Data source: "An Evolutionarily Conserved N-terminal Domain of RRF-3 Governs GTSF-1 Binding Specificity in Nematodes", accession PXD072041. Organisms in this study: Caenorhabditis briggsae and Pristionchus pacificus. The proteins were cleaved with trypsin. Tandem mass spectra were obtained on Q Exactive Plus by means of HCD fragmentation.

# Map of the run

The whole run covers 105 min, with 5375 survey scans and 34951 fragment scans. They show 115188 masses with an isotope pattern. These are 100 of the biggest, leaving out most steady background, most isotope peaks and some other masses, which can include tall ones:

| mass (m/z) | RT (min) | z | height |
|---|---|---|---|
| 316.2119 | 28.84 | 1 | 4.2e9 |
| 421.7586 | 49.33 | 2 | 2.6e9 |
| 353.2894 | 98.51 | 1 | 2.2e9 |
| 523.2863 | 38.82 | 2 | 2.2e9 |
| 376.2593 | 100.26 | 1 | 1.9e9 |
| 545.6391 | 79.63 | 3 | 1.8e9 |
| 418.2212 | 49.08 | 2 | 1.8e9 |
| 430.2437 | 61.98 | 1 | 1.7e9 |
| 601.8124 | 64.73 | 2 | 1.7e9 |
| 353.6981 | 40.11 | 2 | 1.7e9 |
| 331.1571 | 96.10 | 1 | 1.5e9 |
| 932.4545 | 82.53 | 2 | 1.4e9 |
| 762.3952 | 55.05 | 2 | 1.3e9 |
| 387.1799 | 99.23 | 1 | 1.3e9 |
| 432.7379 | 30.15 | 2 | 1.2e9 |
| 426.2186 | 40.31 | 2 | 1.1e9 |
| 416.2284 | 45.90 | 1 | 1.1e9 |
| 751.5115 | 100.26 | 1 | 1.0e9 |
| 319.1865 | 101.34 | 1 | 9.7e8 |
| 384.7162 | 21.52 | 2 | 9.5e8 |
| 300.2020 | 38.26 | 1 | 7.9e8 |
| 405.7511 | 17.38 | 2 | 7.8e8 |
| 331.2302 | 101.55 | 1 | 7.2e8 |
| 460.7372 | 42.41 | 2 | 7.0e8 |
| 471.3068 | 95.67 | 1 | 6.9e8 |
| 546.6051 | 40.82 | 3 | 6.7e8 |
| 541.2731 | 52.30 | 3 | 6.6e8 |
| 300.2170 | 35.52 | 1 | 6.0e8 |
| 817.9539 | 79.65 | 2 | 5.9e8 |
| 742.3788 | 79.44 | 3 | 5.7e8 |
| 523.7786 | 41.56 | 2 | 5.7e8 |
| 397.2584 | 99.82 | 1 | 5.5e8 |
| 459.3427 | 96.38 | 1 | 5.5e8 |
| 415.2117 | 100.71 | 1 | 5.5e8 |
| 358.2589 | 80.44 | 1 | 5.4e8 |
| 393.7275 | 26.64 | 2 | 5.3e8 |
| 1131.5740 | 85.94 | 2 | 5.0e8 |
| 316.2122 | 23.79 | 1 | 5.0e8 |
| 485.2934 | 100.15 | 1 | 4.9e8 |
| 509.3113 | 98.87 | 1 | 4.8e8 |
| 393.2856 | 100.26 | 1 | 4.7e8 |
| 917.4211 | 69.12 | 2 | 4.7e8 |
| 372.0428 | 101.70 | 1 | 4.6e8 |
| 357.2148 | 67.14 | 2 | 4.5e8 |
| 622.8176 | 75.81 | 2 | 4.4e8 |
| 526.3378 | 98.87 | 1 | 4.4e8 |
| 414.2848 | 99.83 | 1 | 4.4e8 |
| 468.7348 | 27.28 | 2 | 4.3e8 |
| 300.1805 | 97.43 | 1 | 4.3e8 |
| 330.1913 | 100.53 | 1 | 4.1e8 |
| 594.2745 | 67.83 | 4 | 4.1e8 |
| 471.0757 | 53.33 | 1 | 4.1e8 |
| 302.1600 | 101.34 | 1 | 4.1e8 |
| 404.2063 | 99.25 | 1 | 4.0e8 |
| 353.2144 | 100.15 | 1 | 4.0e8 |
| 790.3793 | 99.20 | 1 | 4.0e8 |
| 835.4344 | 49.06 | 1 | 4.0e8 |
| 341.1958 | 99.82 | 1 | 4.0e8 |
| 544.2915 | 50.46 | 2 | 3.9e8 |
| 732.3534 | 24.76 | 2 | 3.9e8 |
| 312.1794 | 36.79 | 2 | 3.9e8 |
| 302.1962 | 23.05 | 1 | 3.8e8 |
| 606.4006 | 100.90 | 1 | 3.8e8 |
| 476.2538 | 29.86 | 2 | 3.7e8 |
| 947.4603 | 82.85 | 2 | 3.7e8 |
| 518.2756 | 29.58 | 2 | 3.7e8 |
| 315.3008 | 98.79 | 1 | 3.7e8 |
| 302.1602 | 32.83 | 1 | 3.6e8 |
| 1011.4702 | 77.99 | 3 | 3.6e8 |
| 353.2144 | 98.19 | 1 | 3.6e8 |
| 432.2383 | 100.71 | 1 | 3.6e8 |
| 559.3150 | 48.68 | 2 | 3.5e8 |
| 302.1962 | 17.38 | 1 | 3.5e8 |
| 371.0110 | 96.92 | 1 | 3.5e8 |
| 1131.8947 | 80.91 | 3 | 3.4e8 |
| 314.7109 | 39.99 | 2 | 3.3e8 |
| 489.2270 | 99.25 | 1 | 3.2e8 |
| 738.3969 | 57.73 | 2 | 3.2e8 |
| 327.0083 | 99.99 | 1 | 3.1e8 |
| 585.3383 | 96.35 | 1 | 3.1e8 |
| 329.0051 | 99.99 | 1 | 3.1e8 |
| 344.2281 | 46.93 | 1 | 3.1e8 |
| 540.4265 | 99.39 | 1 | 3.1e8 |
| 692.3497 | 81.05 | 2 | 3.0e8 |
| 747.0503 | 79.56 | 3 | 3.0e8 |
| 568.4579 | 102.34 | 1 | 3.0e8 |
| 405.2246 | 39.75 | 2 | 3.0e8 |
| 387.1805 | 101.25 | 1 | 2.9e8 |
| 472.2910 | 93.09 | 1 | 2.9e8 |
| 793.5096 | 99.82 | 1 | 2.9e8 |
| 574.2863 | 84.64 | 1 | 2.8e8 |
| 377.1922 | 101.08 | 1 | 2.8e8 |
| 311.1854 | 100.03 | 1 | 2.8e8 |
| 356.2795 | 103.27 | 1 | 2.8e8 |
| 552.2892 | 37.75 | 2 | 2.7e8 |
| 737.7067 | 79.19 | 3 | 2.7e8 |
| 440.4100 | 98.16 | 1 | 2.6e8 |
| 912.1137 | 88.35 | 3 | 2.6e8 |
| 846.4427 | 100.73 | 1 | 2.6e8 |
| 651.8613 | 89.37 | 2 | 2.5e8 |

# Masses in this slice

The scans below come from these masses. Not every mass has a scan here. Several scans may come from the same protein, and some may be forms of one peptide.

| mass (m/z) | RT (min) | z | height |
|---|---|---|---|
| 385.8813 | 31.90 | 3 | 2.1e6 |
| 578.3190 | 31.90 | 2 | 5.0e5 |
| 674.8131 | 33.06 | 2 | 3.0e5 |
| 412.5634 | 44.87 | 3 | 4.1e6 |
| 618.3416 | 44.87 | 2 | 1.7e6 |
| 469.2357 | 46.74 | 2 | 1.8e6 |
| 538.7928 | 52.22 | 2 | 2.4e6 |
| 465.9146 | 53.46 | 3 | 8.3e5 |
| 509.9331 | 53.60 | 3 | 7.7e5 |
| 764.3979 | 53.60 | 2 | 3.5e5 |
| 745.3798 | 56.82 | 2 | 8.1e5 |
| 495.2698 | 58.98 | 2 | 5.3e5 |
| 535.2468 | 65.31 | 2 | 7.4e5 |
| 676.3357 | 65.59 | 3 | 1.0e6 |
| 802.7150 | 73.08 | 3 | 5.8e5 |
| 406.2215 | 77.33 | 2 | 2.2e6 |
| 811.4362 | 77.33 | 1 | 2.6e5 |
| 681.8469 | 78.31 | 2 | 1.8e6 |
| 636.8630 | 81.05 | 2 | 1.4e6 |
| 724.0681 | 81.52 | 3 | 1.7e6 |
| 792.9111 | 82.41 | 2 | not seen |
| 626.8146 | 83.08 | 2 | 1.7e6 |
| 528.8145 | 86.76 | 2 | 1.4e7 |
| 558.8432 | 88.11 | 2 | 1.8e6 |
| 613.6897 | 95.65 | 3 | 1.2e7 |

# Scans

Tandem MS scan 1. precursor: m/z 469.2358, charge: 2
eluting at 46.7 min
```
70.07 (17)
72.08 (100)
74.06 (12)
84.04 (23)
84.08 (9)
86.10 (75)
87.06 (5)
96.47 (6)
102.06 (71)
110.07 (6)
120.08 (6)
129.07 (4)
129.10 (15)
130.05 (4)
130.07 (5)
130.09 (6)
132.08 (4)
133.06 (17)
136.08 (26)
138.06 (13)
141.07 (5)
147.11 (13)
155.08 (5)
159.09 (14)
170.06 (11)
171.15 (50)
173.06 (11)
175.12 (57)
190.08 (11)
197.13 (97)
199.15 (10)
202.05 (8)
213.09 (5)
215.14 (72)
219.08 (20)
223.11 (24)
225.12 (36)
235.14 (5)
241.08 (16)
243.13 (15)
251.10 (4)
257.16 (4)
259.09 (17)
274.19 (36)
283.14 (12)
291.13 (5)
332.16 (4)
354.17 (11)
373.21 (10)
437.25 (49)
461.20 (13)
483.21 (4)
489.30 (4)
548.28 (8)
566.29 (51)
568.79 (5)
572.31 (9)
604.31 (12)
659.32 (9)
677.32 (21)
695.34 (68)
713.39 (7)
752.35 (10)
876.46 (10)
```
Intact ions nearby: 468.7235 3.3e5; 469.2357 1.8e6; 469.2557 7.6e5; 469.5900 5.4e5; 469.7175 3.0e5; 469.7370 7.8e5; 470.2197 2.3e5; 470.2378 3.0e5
Suggested sequence: ELEEYVR - 0.99
Labelled peaks: 175.12 y1, 274.19 y2, 437.25 y3, 566.29 y4, 695.34 y5, 243.13 b2, 257.16 y2-NH3, 548.28 y4-H2O, 677.32 y5-H2O, 225.12 b2-H2O, 354.17 b3-H2O, 483.21 b4-H2O, 102.06 a1, 215.14 a2, 241.08 internal EE-H2O, 259.09 internal EE, 72.08 imm V, 84.04 imm E-H2O, 86.10 imm L/I, 136.08 imm Y

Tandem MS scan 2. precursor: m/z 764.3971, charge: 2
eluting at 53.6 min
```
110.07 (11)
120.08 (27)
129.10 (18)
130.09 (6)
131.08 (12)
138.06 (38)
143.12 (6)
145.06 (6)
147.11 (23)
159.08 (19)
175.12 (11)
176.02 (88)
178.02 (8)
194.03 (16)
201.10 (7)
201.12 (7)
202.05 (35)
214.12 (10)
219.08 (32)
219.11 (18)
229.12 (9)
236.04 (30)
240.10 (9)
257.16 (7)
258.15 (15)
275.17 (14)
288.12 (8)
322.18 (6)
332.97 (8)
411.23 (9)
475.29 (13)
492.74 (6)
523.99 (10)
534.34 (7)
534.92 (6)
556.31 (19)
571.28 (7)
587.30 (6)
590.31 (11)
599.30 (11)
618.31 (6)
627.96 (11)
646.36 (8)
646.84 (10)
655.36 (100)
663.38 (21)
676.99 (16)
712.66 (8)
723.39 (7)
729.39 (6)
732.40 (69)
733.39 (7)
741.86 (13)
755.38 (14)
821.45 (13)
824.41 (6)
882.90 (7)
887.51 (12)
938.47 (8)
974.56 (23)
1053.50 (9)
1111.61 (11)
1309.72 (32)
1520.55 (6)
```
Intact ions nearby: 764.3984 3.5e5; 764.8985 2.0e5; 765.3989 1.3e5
Suggested sequence: AM(+15.99)PTHSALIDSLQK - 0.99
Labelled peaks: 147.11 y1, 275.17 y2, 475.29 y4, 590.31 y5, 887.51 y8, 974.56 y9, 1111.61 y10, 556.31 y10++, 1309.72 y12, 655.36 y12++, 219.08 b2, 938.47 b9, 1053.50 b10, 129.10 y1-H2O, 130.09 y1-NH3, 257.16 y2-H2O, 258.15 y2-NH3, 646.36 y12-H2O++, 646.84 y12-NH3++, 618.31 b12-H2O++, 732.40 prec-CH4SO++, 110.07 imm H

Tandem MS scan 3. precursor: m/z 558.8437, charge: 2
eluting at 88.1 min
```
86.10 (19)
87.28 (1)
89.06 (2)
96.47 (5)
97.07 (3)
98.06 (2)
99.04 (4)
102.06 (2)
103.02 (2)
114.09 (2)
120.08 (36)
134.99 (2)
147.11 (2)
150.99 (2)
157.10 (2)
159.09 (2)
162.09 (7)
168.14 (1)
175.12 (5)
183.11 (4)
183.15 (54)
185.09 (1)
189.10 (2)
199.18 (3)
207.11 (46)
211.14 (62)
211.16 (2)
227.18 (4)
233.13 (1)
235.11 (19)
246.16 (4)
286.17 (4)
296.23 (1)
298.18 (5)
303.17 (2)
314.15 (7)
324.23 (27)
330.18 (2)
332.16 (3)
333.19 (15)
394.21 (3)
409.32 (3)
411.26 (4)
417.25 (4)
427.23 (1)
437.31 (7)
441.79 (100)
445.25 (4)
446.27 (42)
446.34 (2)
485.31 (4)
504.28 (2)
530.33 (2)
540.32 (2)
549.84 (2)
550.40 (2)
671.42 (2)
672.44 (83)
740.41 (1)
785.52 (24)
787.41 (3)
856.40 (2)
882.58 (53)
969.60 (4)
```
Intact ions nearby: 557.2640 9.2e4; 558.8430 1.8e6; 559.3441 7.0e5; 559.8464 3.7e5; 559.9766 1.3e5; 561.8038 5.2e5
Suggested sequence: FSPLLILSAR - 0.99
Labelled peaks: 175.12 y1, 246.16 y2, 333.19 y3, 446.27 y4, 672.44 y6, 785.52 y7, 882.58 y8, 441.79 y8++, 969.60 y9, 485.31 y9++, 235.11 b2, 332.16 b3, 445.25 b4, 671.42 b6, 314.15 b3-H2O, 427.23 b4-H2O, 540.32 b5-H2O, 207.11 a2, 417.25 a4, 549.84 prec-H2O++, 157.10 internal SP-CO, 183.15 internal PL-CO, 185.09 internal SP, 199.18 internal LL-CO, 211.14 internal PL, 227.18 internal LL, 298.18 internal SPL, 324.23 internal PLL, 411.26 internal SPLL, 437.31 internal PLLI, 550.40 internal PLLIL, 86.10 imm L/I, 120.08 imm F

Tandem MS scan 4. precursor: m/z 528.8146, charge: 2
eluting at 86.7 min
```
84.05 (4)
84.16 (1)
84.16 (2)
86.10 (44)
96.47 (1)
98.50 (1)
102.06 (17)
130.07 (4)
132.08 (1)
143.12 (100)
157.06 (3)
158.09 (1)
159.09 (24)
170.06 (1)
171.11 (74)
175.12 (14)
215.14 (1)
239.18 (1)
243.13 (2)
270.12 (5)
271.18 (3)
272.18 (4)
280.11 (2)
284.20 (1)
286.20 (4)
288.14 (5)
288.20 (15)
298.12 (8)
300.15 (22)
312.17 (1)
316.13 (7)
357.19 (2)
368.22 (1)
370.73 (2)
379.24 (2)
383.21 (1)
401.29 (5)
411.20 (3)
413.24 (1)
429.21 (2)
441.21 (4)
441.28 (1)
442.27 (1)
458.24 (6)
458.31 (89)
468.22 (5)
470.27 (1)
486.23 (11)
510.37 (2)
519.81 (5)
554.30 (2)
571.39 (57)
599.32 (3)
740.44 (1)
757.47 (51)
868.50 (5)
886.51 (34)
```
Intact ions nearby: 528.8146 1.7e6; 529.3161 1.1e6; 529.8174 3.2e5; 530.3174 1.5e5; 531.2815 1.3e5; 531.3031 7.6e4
Suggested sequence: none found

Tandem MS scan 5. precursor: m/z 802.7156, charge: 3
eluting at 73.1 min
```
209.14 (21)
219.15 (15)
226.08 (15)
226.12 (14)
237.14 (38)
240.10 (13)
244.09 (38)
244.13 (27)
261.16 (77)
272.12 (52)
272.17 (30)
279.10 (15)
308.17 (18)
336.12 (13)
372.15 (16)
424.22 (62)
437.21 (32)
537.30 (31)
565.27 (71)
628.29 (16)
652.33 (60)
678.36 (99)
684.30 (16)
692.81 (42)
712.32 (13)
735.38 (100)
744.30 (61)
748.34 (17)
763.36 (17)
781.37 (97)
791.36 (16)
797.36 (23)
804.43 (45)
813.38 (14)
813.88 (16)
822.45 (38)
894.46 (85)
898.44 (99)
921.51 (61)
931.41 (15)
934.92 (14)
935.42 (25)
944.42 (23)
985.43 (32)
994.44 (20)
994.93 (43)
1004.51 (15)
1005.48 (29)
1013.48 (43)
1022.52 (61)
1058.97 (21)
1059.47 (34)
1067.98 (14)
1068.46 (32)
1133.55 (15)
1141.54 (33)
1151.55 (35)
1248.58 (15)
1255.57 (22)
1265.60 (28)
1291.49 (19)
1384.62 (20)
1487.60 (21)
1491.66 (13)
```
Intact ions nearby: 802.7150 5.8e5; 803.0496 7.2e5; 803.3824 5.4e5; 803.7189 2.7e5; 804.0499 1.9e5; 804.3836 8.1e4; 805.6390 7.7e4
Suggested sequence: HVAEQLGYDQNEQLEDLYNK - 0.99
Labelled peaks: 261.16 y2, 424.22 y3, 537.30 y4, 652.33 y5, 781.37 y6, 894.46 y7, 1022.52 y8, 1151.55 y9, 1265.60 y10, 237.14 b2, 308.17 b3, 437.21 b4, 565.27 b5, 678.36 b6, 735.38 b7, 898.44 b8, 1013.48 b9, 1141.54 b10, 1255.57 b11, 628.29 b11++, 1384.62 b12, 692.81 b12++, 813.38 b14++, 935.42 b16++, 244.13 y2-NH3, 763.36 y6-H2O, 1004.51 y8-H2O, 1005.48 y8-NH3, 1133.55 y9-H2O, 1248.58 y10-NH3, 1491.66 y12-NH3, 684.30 b12-NH3++, 209.14 a2, 244.09 internal DQ, 279.10 internal YD, 336.12 internal GYD, 372.15 internal QNE, 813.88 b14++ M+1

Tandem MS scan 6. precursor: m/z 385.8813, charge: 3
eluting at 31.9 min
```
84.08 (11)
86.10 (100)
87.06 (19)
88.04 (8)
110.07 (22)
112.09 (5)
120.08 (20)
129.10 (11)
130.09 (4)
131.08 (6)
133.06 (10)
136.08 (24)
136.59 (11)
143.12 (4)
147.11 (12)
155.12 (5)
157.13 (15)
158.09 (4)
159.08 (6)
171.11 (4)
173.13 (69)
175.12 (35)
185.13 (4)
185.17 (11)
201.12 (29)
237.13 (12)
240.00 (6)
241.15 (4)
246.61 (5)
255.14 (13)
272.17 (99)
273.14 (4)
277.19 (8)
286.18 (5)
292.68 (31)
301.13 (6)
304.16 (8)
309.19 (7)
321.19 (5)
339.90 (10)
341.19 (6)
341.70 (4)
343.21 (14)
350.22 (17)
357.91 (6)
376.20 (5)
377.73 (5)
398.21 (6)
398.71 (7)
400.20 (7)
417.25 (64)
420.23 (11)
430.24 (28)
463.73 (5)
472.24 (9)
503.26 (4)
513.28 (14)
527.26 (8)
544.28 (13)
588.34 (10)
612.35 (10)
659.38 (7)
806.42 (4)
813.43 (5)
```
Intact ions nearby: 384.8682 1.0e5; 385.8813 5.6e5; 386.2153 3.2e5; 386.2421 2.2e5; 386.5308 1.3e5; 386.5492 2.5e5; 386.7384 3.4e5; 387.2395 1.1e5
Suggested sequence: LVHYVNSAPR - 0.99
Labelled peaks: 175.12 y1, 272.17 y2, 136.59 y2++, 343.21 y3, 430.24 y4, 544.28 y5, 806.42 y7, 472.24 y8++, 350.22 b3, 513.28 b4, 612.35 b5, 813.43 b7, 158.09 y1-NH3, 255.14 y2-NH3, 527.26 y5-NH3, 463.73 y8-NH3++, 398.21 b7-H2O++, 398.71 b7-NH3++, 185.17 a2, 131.08 internal SA-CO, 159.08 internal SA, 237.13 internal VH, 273.14 internal HY-CO, 301.13 internal HY, 400.20 internal VHY, 86.10 imm L/I, 87.06 imm N, 110.07 imm H, 112.09 imm R-NH3, 136.08 imm Y

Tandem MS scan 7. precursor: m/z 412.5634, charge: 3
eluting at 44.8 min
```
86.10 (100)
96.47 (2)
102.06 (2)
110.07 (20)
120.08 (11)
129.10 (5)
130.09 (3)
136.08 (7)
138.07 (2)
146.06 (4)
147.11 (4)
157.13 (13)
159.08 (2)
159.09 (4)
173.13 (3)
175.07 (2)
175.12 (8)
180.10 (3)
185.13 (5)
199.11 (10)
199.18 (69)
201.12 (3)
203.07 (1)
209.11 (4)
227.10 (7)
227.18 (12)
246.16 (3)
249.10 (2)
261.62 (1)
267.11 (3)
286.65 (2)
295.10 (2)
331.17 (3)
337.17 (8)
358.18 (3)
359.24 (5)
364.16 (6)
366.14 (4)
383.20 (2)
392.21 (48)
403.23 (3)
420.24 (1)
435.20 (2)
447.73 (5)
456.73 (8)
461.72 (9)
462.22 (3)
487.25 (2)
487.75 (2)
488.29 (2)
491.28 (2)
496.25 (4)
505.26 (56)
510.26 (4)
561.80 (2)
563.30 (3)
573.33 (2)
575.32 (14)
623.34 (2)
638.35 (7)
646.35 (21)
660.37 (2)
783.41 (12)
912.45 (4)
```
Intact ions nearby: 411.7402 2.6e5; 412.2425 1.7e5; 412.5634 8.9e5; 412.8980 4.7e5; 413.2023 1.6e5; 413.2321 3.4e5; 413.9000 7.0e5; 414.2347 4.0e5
Suggested sequence: LIPEHASELAR - 0.99
Labelled peaks: 175.12 y1, 246.16 y2, 359.24 y3, 488.29 y4, 575.32 y5, 646.35 y6, 783.41 y7, 392.21 y7++, 912.45 y8, 456.73 y8++, 505.26 y9++, 337.17 y9+++, 561.80 y10++, 227.18 b2, 383.20 y7-H2O++, 447.73 y8-H2O++, 496.25 y9-H2O++, 199.18 a2, 157.13 internal LA-CO, 159.08 internal AS, 185.13 internal LA, 199.11 internal PE-CO, 209.11 internal HA, 227.10 internal PE, 249.10 internal EH-H2O, 267.11 internal EH, 364.16 internal PEH, 435.20 internal PEHA, 86.10 imm L/I, 102.06 imm E, 110.07 imm H

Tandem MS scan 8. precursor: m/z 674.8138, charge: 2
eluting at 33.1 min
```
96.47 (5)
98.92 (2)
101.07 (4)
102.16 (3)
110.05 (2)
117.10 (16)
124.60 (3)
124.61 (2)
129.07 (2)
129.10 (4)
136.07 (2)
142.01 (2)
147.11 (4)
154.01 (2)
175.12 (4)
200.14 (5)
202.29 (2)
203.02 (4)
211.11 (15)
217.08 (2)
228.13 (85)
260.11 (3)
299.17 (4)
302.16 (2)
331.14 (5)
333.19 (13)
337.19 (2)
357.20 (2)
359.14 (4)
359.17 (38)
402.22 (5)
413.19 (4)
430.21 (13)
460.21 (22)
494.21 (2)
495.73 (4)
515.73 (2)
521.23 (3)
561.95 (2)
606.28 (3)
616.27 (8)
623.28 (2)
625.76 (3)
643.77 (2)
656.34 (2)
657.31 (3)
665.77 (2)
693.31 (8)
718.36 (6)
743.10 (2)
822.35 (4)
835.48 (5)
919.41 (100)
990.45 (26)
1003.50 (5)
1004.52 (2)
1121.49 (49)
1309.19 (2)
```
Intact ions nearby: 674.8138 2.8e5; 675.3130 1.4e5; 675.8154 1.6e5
Suggested sequence: VQMAPESTGDGTR - 0.98
Labelled peaks: 175.12 y1, 333.19 y3, 606.28 y6, 693.31 y7, 919.41 y9, 460.21 y9++, 990.45 y10, 495.73 y10++, 1121.49 y11, 228.13 b2, 359.17 b3, 430.21 b4, 616.27 y12-H2O++, 211.11 b2-NH3, 413.19 b4-NH3, 200.14 a2, 402.22 a4, 217.08 internal ES, 260.11 internal QM, 331.14 internal QMA, 101.07 imm Q

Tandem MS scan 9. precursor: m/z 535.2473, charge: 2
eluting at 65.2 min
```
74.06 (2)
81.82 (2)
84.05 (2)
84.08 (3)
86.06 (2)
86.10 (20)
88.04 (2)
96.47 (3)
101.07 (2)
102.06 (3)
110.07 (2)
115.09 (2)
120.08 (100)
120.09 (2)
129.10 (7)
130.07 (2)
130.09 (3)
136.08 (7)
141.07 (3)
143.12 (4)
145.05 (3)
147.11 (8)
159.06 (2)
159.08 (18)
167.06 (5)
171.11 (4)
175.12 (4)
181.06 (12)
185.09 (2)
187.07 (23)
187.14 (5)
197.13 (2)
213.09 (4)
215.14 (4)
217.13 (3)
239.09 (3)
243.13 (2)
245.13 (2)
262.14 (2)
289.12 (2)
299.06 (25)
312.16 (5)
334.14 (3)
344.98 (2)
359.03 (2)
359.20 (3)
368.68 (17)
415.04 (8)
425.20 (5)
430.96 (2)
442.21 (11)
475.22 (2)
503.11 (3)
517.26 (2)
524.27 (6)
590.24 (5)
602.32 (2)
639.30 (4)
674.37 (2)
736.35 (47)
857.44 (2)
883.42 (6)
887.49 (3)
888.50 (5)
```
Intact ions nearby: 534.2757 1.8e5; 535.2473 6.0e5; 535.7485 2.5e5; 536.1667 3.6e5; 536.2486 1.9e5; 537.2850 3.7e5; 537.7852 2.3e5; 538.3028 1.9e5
Suggested sequence: DAFPDVYDK - 0.99
Labelled peaks: 147.11 y1, 262.14 y2, 425.20 y3, 524.27 y4, 639.30 y5, 736.35 y6, 368.68 y6++, 883.42 y7, 442.21 y7++, 187.07 b2, 334.14 b3, 129.10 y1-H2O, 130.09 y1-NH3, 88.04 a1, 159.08 a2, 185.09 internal PD-CO, 213.09 internal PD, 217.13 internal FP-CO, 245.13 internal FP, 312.16 internal PDV, 475.22 internal PDVY, 590.24 internal PDVYD, 84.08 imm K-NH3, 120.08 imm F, 136.08 imm Y

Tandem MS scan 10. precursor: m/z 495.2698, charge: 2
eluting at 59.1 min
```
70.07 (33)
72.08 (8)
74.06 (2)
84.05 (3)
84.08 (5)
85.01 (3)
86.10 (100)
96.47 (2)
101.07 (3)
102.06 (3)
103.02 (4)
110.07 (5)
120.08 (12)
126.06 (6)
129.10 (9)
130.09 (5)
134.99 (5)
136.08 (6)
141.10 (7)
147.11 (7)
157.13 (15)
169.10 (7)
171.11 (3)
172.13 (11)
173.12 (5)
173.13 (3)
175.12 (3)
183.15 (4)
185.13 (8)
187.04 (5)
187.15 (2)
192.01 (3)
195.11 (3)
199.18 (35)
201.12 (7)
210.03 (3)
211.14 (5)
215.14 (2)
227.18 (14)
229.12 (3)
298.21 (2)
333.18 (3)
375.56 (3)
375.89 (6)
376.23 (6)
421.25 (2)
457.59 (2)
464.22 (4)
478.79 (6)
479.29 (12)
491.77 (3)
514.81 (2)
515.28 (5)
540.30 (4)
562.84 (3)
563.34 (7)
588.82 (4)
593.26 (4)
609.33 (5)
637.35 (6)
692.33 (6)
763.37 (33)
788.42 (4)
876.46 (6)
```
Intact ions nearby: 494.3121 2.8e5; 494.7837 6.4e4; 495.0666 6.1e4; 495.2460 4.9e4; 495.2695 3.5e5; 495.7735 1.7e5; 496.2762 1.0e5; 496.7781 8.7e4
Suggested sequence: LLAVEMGEK - 0.99
Labelled peaks: 147.11 y1, 333.18 y3, 464.22 y4, 593.26 y5, 692.33 y6, 763.37 y7, 876.46 y8, 227.18 b2, 298.21 b3, 129.10 y1-H2O, 130.09 y1-NH3, 199.18 a2, 157.13 internal LA-CO, 171.11 internal AV, 185.13 internal LA, 201.12 internal VE-CO, 229.12 internal VE, 72.08 imm V, 84.05 imm E-H2O, 84.08 imm K-NH3, 86.10 imm L/I, 102.06 imm E

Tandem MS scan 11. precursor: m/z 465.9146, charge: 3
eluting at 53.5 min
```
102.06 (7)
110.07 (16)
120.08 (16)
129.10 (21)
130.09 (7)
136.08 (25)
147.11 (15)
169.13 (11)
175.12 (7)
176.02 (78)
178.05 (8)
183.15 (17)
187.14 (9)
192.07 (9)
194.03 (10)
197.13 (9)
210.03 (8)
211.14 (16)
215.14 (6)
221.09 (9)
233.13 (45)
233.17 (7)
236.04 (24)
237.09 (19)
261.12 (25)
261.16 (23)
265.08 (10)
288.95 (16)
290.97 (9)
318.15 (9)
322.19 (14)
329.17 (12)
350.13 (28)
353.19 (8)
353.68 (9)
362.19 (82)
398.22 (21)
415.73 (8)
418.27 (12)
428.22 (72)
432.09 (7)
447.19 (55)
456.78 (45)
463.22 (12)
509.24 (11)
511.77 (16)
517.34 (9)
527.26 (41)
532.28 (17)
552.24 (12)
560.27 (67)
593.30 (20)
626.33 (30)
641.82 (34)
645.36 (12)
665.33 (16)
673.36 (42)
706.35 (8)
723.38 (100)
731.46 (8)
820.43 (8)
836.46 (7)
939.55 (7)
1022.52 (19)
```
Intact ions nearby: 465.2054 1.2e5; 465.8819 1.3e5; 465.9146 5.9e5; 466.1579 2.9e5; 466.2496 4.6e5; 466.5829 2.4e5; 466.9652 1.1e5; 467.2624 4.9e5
Suggested sequence: IPYGEIPVEHNK - 0.99
Labelled peaks: 147.11 y1, 261.16 y2, 398.22 y3, 527.26 y4, 626.33 y5, 723.38 y6, 362.19 y6++, 836.46 y7, 1022.52 y9, 511.77 y9++, 593.30 y10++, 641.82 y11++, 428.22 y11+++, 211.14 b2, 560.27 b5, 673.36 b6, 129.10 y1-H2O, 130.09 y1-NH3, 509.24 y4-H2O, 706.35 y6-NH3, 353.19 y6-H2O++, 353.68 y6-NH3++, 183.15 a2, 532.28 a5, 645.36 a6, 169.13 internal PV-CO, 197.13 internal PV, 221.09 internal YG, 233.13 internal PY-CO, 261.12 internal PY, 318.15 internal PYG, 350.13 internal YGE, 447.19 internal PYGE, 102.06 imm E, 110.07 imm H, 136.08 imm Y

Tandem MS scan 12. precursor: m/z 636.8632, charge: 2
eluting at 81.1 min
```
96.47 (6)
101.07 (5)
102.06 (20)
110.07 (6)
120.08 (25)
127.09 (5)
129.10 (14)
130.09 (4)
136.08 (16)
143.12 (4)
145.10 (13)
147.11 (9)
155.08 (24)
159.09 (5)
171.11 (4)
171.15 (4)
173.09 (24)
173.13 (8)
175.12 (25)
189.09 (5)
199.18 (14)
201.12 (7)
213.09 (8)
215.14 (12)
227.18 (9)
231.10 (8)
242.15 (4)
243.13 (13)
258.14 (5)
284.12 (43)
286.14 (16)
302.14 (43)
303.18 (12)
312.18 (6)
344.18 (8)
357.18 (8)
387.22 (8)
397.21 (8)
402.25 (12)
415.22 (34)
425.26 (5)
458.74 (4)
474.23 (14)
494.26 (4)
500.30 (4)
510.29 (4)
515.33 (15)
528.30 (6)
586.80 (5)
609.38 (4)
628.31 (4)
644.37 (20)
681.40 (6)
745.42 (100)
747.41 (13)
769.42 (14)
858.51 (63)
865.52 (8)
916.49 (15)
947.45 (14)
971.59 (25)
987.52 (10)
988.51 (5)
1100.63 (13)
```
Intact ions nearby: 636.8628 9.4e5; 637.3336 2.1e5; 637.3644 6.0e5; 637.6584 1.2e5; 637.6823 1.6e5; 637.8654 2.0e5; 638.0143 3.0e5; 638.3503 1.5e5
Suggested sequence: ATELITELVQR - 0.99
Labelled peaks: 175.12 y1, 303.18 y2, 402.25 y3, 515.33 y4, 644.37 y5, 745.42 y6, 858.51 y7, 971.59 y8, 1100.63 y9, 173.09 b2, 302.14 b3, 415.22 b4, 528.30 b5, 155.08 b2-H2O, 284.12 b3-H2O, 397.21 b4-H2O, 510.29 b5-H2O, 145.10 a2, 387.22 a4, 199.18 internal LI-CO, 213.09 internal TE-H2O, 215.14 internal IT, 227.18 internal LI, 231.10 internal TE, 243.13 internal EL, 344.18 internal TEL, 101.07 imm Q, 102.06 imm E

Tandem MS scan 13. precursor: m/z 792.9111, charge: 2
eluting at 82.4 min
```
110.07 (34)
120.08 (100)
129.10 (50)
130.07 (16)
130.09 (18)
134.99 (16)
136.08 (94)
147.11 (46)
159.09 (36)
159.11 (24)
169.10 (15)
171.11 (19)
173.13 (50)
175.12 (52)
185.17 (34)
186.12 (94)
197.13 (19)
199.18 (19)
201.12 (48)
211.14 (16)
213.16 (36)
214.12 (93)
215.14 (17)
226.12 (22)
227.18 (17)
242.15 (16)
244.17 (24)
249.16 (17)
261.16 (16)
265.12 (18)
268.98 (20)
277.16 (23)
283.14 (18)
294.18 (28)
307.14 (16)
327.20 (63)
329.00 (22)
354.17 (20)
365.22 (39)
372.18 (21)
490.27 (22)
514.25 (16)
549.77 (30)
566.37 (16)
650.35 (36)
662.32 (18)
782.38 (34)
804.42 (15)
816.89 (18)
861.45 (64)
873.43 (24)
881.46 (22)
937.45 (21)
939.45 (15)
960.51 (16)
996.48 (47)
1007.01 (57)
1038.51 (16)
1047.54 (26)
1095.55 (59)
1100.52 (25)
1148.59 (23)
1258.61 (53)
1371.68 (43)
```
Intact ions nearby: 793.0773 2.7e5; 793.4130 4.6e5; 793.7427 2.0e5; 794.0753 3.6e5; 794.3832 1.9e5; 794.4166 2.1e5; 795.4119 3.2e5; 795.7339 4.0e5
Suggested sequence: NVLYVDVGVYGVC(+57.02)K - 0.99
Labelled peaks: 147.11 y1, 307.14 y2, 782.38 y7, 881.46 y8, 996.48 y9, 1095.55 y10, 1258.61 y11, 214.12 b2, 327.20 b3, 490.27 b4, 129.10 y1-H2O, 130.09 y1-NH3, 186.12 a2, 136.08 imm Y

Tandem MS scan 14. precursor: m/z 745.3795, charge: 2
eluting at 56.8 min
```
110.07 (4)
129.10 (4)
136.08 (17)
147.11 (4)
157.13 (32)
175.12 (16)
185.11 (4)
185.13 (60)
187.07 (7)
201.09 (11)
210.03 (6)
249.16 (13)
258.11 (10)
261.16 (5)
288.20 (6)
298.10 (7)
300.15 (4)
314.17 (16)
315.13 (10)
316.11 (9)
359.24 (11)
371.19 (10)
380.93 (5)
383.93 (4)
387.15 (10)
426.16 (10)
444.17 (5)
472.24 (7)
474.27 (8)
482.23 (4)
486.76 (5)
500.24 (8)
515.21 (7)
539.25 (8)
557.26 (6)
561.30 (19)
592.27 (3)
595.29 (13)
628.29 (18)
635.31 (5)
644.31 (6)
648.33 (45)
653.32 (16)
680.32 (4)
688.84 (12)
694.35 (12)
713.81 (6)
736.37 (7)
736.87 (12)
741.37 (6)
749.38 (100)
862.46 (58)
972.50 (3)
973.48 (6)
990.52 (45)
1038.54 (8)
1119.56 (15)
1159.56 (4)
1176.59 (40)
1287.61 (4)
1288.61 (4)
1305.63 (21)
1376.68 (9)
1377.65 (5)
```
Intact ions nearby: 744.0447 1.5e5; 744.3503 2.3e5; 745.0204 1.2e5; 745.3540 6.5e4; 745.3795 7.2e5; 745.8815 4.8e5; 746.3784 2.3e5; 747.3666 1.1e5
Suggested sequence: IAEGEQLTSSDALR - 0.99
Labelled peaks: 175.12 y1, 288.20 y2, 359.24 y3, 474.27 y4, 561.30 y5, 648.33 y6, 749.38 y7, 862.46 y8, 990.52 y9, 1119.56 y10, 1176.59 y11, 1305.63 y12, 653.32 y12++, 1376.68 y13, 688.84 y13++, 185.13 b2, 314.17 b3, 371.19 b4, 500.24 b5, 628.29 b6, 741.37 b7, 972.50 y9-H2O, 486.76 y9-H2O++, 1159.56 y11-NH3, 1287.61 y12-H2O, 1288.61 y12-NH3, 644.31 y12-H2O++, 680.32 y13-NH3++, 482.23 b5-H2O, 157.13 a2, 472.24 a5, 736.37 prec-H2O++, 736.87 prec-NH3++, 187.07 internal EG, 201.09 internal AE, 258.11 internal EQ, 298.10 internal EGE-H2O, 300.15 internal DAL, 315.13 internal GEQ, 316.11 internal EGE, 387.15 internal AEGE, 444.17 internal EGEQ

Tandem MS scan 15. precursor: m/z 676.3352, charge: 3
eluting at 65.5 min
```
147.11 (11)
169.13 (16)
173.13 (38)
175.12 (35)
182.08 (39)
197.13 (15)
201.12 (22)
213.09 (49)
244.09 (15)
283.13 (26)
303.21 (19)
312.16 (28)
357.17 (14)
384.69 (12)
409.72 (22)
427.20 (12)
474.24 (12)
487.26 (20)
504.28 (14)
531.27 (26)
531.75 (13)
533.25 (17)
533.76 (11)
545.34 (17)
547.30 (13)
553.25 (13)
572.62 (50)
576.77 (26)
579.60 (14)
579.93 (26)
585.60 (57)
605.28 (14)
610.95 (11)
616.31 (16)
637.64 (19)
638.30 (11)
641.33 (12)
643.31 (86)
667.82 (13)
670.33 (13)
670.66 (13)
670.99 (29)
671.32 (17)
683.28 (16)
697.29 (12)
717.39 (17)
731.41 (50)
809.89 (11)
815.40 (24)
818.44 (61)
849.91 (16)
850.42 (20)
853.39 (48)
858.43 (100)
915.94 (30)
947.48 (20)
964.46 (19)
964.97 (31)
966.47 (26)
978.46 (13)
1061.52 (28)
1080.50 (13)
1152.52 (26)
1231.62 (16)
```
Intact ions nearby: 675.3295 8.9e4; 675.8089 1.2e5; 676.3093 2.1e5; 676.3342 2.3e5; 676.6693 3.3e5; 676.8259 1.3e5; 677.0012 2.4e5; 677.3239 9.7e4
Suggested sequence: VPDPC(+57.02)NIGLNESGEIEKR - 0.99
Labelled peaks: 175.12 y1, 303.21 y2, 545.34 y4, 731.41 y6, 818.44 y7, 409.72 y7++, 947.48 y8, 474.24 y8++, 1061.52 y9, 531.27 y9++, 1231.62 y11, 616.31 y11++, 809.89 y14++, 858.43 y15++, 572.62 y15+++, 915.94 y16++, 610.95 y16+++, 964.46 y17++, 643.31 y17+++, 197.13 b2, 312.16 b3, 683.28 b6, 853.39 b8, 966.47 b9, 1080.50 b10, 849.91 y15-NH3++, 169.13 a2, 670.33 prec-H2O+++, 670.66 prec-NH3+++, 213.09 internal PD, 244.09 internal NE, 357.17 internal LNE, 697.29 internal PDPC(+57.02)NI, 670.99 prec-NH3+++ M+1, 850.42 y15-NH3++ M+1, 964.97 y17++ M+1

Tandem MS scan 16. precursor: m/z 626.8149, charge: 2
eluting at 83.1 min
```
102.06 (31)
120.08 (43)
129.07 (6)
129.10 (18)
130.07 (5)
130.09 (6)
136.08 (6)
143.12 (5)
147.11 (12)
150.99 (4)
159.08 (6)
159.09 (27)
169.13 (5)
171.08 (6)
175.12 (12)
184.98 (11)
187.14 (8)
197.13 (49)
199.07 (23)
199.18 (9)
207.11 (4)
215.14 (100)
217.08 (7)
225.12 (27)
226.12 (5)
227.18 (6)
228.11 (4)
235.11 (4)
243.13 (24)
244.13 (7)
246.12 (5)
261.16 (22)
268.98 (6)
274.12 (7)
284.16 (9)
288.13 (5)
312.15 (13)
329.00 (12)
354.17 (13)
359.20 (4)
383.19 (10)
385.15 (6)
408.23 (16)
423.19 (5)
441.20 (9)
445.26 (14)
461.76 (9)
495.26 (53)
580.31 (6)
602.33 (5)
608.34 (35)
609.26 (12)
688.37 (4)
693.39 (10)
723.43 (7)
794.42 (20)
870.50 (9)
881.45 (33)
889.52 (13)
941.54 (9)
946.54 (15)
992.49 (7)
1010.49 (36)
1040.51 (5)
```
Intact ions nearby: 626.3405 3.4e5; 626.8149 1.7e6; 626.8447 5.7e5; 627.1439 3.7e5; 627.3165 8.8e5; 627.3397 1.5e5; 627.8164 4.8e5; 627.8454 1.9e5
Suggested sequence: EIESWLSFNK - 0.99
Labelled peaks: 147.11 y1, 261.16 y2, 408.23 y3, 495.26 y4, 608.34 y5, 794.42 y6, 881.45 y7, 1010.49 y8, 243.13 b2, 129.10 y1-H2O, 130.09 y1-NH3, 244.13 y2-NH3, 225.12 b2-H2O, 354.17 b3-H2O, 441.20 b4-H2O, 102.06 a1, 215.14 a2, 199.07 internal ES-H2O, 207.11 internal SF-CO, 217.08 internal ES, 235.11 internal SF, 246.12 internal SW-CO, 274.12 internal SW, 120.08 imm F, 159.09 imm W

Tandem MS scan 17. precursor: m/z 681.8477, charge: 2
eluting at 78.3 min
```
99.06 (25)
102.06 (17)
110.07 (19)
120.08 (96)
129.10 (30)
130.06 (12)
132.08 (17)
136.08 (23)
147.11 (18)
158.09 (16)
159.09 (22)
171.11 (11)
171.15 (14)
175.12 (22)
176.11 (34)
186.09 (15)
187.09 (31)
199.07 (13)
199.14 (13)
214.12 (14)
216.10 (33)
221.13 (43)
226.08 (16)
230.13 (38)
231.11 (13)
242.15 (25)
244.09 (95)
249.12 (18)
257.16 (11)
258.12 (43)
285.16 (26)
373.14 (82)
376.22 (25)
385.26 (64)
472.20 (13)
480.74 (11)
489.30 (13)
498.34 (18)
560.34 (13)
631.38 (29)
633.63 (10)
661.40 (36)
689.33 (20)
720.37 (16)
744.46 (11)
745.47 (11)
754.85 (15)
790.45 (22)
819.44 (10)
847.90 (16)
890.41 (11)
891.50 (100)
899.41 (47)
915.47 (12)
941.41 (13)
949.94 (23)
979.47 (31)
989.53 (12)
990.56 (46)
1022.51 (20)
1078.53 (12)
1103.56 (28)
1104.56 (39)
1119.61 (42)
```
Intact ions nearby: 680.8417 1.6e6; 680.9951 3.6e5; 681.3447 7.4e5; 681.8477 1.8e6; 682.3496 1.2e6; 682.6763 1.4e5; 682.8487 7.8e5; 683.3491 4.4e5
Suggested sequence: NEEVTEYIPLR - 0.99
Labelled peaks: 175.12 y1, 385.26 y3, 498.34 y4, 661.40 y5, 790.45 y6, 891.50 y7, 990.56 y8, 1119.61 y9, 244.09 b2, 373.14 b3, 472.20 b4, 158.09 y1-NH3, 226.08 b2-H2O, 216.10 a2, 102.06 imm E, 136.08 imm Y

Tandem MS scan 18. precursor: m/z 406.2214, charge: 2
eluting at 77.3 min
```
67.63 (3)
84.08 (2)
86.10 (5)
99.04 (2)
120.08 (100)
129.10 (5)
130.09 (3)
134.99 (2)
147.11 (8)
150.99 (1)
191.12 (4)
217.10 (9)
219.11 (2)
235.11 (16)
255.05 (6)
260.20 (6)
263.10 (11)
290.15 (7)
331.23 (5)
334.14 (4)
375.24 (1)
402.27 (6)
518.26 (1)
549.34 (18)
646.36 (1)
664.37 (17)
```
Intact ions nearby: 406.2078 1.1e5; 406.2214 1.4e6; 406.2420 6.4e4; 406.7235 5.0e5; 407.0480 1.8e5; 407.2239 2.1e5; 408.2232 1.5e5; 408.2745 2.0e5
Suggested sequence: FDFAALK - 0.99
Labelled peaks: 147.11 y1, 260.20 y2, 331.23 y3, 402.27 y4, 549.34 y5, 664.37 y6, 263.10 b2, 129.10 y1-H2O, 130.09 y1-NH3, 646.36 y6-H2O, 235.11 a2, 191.12 internal FA-CO, 219.11 internal FA, 290.15 internal FAA, 334.14 internal DFA, 84.08 imm K-NH3, 86.10 imm L/I, 120.08 imm F

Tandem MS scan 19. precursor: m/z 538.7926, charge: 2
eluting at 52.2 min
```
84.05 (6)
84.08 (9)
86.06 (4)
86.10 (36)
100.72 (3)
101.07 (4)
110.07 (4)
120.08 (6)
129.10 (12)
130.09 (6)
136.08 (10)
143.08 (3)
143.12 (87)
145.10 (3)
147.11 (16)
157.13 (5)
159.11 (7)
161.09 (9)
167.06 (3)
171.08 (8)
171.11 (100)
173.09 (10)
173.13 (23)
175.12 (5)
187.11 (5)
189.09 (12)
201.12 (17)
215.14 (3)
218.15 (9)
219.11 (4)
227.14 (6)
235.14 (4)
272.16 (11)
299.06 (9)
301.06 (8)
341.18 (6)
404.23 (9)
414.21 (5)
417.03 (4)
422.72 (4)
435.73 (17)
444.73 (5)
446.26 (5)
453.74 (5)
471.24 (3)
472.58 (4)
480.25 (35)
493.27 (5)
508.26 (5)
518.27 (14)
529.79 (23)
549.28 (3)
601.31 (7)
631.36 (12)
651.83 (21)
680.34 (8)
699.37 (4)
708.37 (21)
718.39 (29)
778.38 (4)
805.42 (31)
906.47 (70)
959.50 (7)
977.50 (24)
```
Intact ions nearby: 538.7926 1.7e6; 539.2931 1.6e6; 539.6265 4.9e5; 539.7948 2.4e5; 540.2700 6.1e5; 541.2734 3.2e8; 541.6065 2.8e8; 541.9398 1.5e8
Suggested sequence: VATSSINWAK - 0.99
Labelled peaks: 147.11 y1, 218.15 y2, 404.23 y3, 518.27 y4, 631.36 y5, 718.39 y6, 805.42 y7, 906.47 y8, 453.74 y8++, 977.50 y9, 171.11 b2, 272.16 b3, 129.10 y1-H2O, 130.09 y1-NH3, 201.12 y2-NH3, 444.73 y8-H2O++, 959.50 y9-H2O, 480.25 y9-H2O++, 341.18 b4-H2O, 143.12 a2, 529.79 prec-H2O++, 145.10 internal AT-CO, 161.09 internal TS-CO, 171.08 internal TS-H2O, 173.09 internal AT, 189.09 internal TS, 84.08 imm K-NH3, 86.10 imm L/I

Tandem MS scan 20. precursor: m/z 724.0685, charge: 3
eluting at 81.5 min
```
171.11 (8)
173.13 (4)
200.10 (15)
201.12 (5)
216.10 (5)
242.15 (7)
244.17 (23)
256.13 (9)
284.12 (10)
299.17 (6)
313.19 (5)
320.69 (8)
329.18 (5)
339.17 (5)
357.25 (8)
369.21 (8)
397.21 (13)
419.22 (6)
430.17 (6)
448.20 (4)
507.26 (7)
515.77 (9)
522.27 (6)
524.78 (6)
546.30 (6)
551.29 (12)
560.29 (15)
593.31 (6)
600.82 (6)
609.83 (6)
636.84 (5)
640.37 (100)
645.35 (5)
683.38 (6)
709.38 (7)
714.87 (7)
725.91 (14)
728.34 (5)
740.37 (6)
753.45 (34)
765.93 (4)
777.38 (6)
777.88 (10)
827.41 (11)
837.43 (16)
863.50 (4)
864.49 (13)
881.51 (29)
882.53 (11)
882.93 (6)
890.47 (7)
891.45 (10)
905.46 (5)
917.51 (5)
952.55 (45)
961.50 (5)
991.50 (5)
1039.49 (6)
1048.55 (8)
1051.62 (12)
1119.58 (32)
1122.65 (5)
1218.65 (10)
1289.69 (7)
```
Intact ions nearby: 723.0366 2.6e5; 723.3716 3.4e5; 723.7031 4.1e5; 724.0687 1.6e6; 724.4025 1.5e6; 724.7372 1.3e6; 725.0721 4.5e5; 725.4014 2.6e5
Suggested sequence: LKGQNTTFSAAVAQLPADLPK - 0.90
Labelled peaks: 244.17 y2, 357.25 y3, 640.37 y6, 320.69 y6++, 753.45 y7, 881.51 y8, 952.55 y9, 1051.62 y10, 1122.65 y11, 890.47 b8, 1048.55 b10, 524.78 b10++, 1119.58 b11, 560.29 b11++, 1218.65 b12, 609.83 b12++, 1289.69 b13, 645.35 b13++, 709.38 b14++, 765.93 b15++, 863.50 y8-H2O, 864.49 y8-NH3, 515.77 b10-H2O++, 551.29 b11-H2O++, 600.82 b12-H2O++, 171.11 internal AV, 200.10 internal AQ, 216.10 internal NT, 242.15 internal QL, 284.12 internal PAD, 299.17 internal VAQ, 313.19 internal AQL, 329.18 internal SAAV, 397.21 internal LPAD

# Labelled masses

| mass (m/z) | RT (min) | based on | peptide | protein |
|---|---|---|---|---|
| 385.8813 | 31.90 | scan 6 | LVHYVNSAPR | Delta(24)-sterol reductase (A0A8R1YJY7) |
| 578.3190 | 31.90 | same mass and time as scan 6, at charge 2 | LVHYVNSAPR | Delta(24)-sterol reductase (A0A8R1YJY7) |
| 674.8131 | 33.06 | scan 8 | VQMAPESTGDGTR | K Homology domain containing protein (A0A2A6BFL3) |
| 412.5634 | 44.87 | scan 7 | LIPEHASELAR | Diacylglycerol O-acyltransferase 1 (A0A2A6CGI2) |
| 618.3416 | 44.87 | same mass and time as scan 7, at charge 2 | LIPEHASELAR | Diacylglycerol O-acyltransferase 1 (A0A2A6CGI2) |
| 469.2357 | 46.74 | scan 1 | ELEEYVR | Delta(24)-sterol reductase (A0A8R1YJY7) |
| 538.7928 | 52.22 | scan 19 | VATSSINWAK | Diacylglycerol O-acyltransferase 1 (A0A2A6CGI2) |
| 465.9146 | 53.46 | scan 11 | IPYGEIPVEHNK | Diacylglycerol O-acyltransferase 1 (A0A2A6CGI2) |
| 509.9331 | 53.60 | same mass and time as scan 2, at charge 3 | AM(+15.99)PTHSALIDSLQK | Diacylglycerol O-acyltransferase 1 (A0A2A6CGI2) |
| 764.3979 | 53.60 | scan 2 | AM(+15.99)PTHSALIDSLQK | Diacylglycerol O-acyltransferase 1 (A0A2A6CGI2) |
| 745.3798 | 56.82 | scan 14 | IAEGEQLTSSDALR | Diacylglycerol O-acyltransferase 1 (A0A2A6CGI2) |
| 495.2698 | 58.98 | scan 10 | LLAVEMGEK | Diacylglycerol O-acyltransferase 1 (A0A2A6CGI2) |
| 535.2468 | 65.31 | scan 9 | DAFPDVYDK | Delta(24)-sterol reductase (A0A8R1YJY7) |
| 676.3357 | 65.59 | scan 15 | VPDPC(+57.02)NIGLNESGEIEKR | Diacylglycerol O-acyltransferase 1 (A0A2A6CGI2) |
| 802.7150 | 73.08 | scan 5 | HVAEQLGYDQNEQLEDLYNK | Eukaryotic translation initiation factor 2 subunit 1 (A0A2A6BU87) |
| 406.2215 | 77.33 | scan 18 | FDFAALK | Diacylglycerol O-acyltransferase 1 (A0A2A6CGI2) |
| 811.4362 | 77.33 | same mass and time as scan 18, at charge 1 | FDFAALK | Diacylglycerol O-acyltransferase 1 (A0A2A6CGI2) |
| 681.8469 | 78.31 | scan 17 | NEEVTEYIPLR | Delta(24)-sterol reductase (A0A8R1YJY7) |
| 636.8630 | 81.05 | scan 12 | ATELITELVQR | K Homology domain containing protein (A0A2A6BFL3) |
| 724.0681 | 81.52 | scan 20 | LKGQNTTFSAAVAQLPADLPK | Diacylglycerol O-acyltransferase 1 (A0A2A6CGI2) |
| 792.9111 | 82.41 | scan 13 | NVLYVDVGVYGVC(+57.02)K | Delta(24)-sterol reductase (A0A8R1YJY7) |
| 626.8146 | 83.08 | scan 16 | EIESWLSFNK | Diacylglycerol O-acyltransferase 1 (A0A2A6CGI2) |
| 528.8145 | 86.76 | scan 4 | not assigned | - |
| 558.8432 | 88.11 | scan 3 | FSPLLILSAR | Diacylglycerol O-acyltransferase 1 (A0A2A6CGI2) |
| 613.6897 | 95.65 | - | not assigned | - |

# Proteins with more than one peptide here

- Scans 1, 6, 9, 13 and 17: 5 peptides of Delta(24)-sterol reductase (WBGene00112356, A0A8R1YJY7, Pristionchus pacificus). These scans cover residues 47-56, 312-322, 427-440, 452-458 and 497-505 of its 512 residues.
- Scans 2, 3, 7, 10, 11, 14, 15, 16, 18, 19 and 20: 11 peptides of Diacylglycerol O-acyltransferase 1 (WBGene00118769, A0A2A6CGI2, Pristionchus pacificus). These scans cover residues 64-73, 212-220, 329-338, 343-381, 383-396, 403-424, 479-496 and 759-772 of its 1713 residues.
- Scans 8 and 12: 2 peptides of K Homology domain containing protein (WBGene00089949, A0A2A6BFL3, Pristionchus pacificus). These scans cover residues 117-129 and 344-354 of its 574 residues.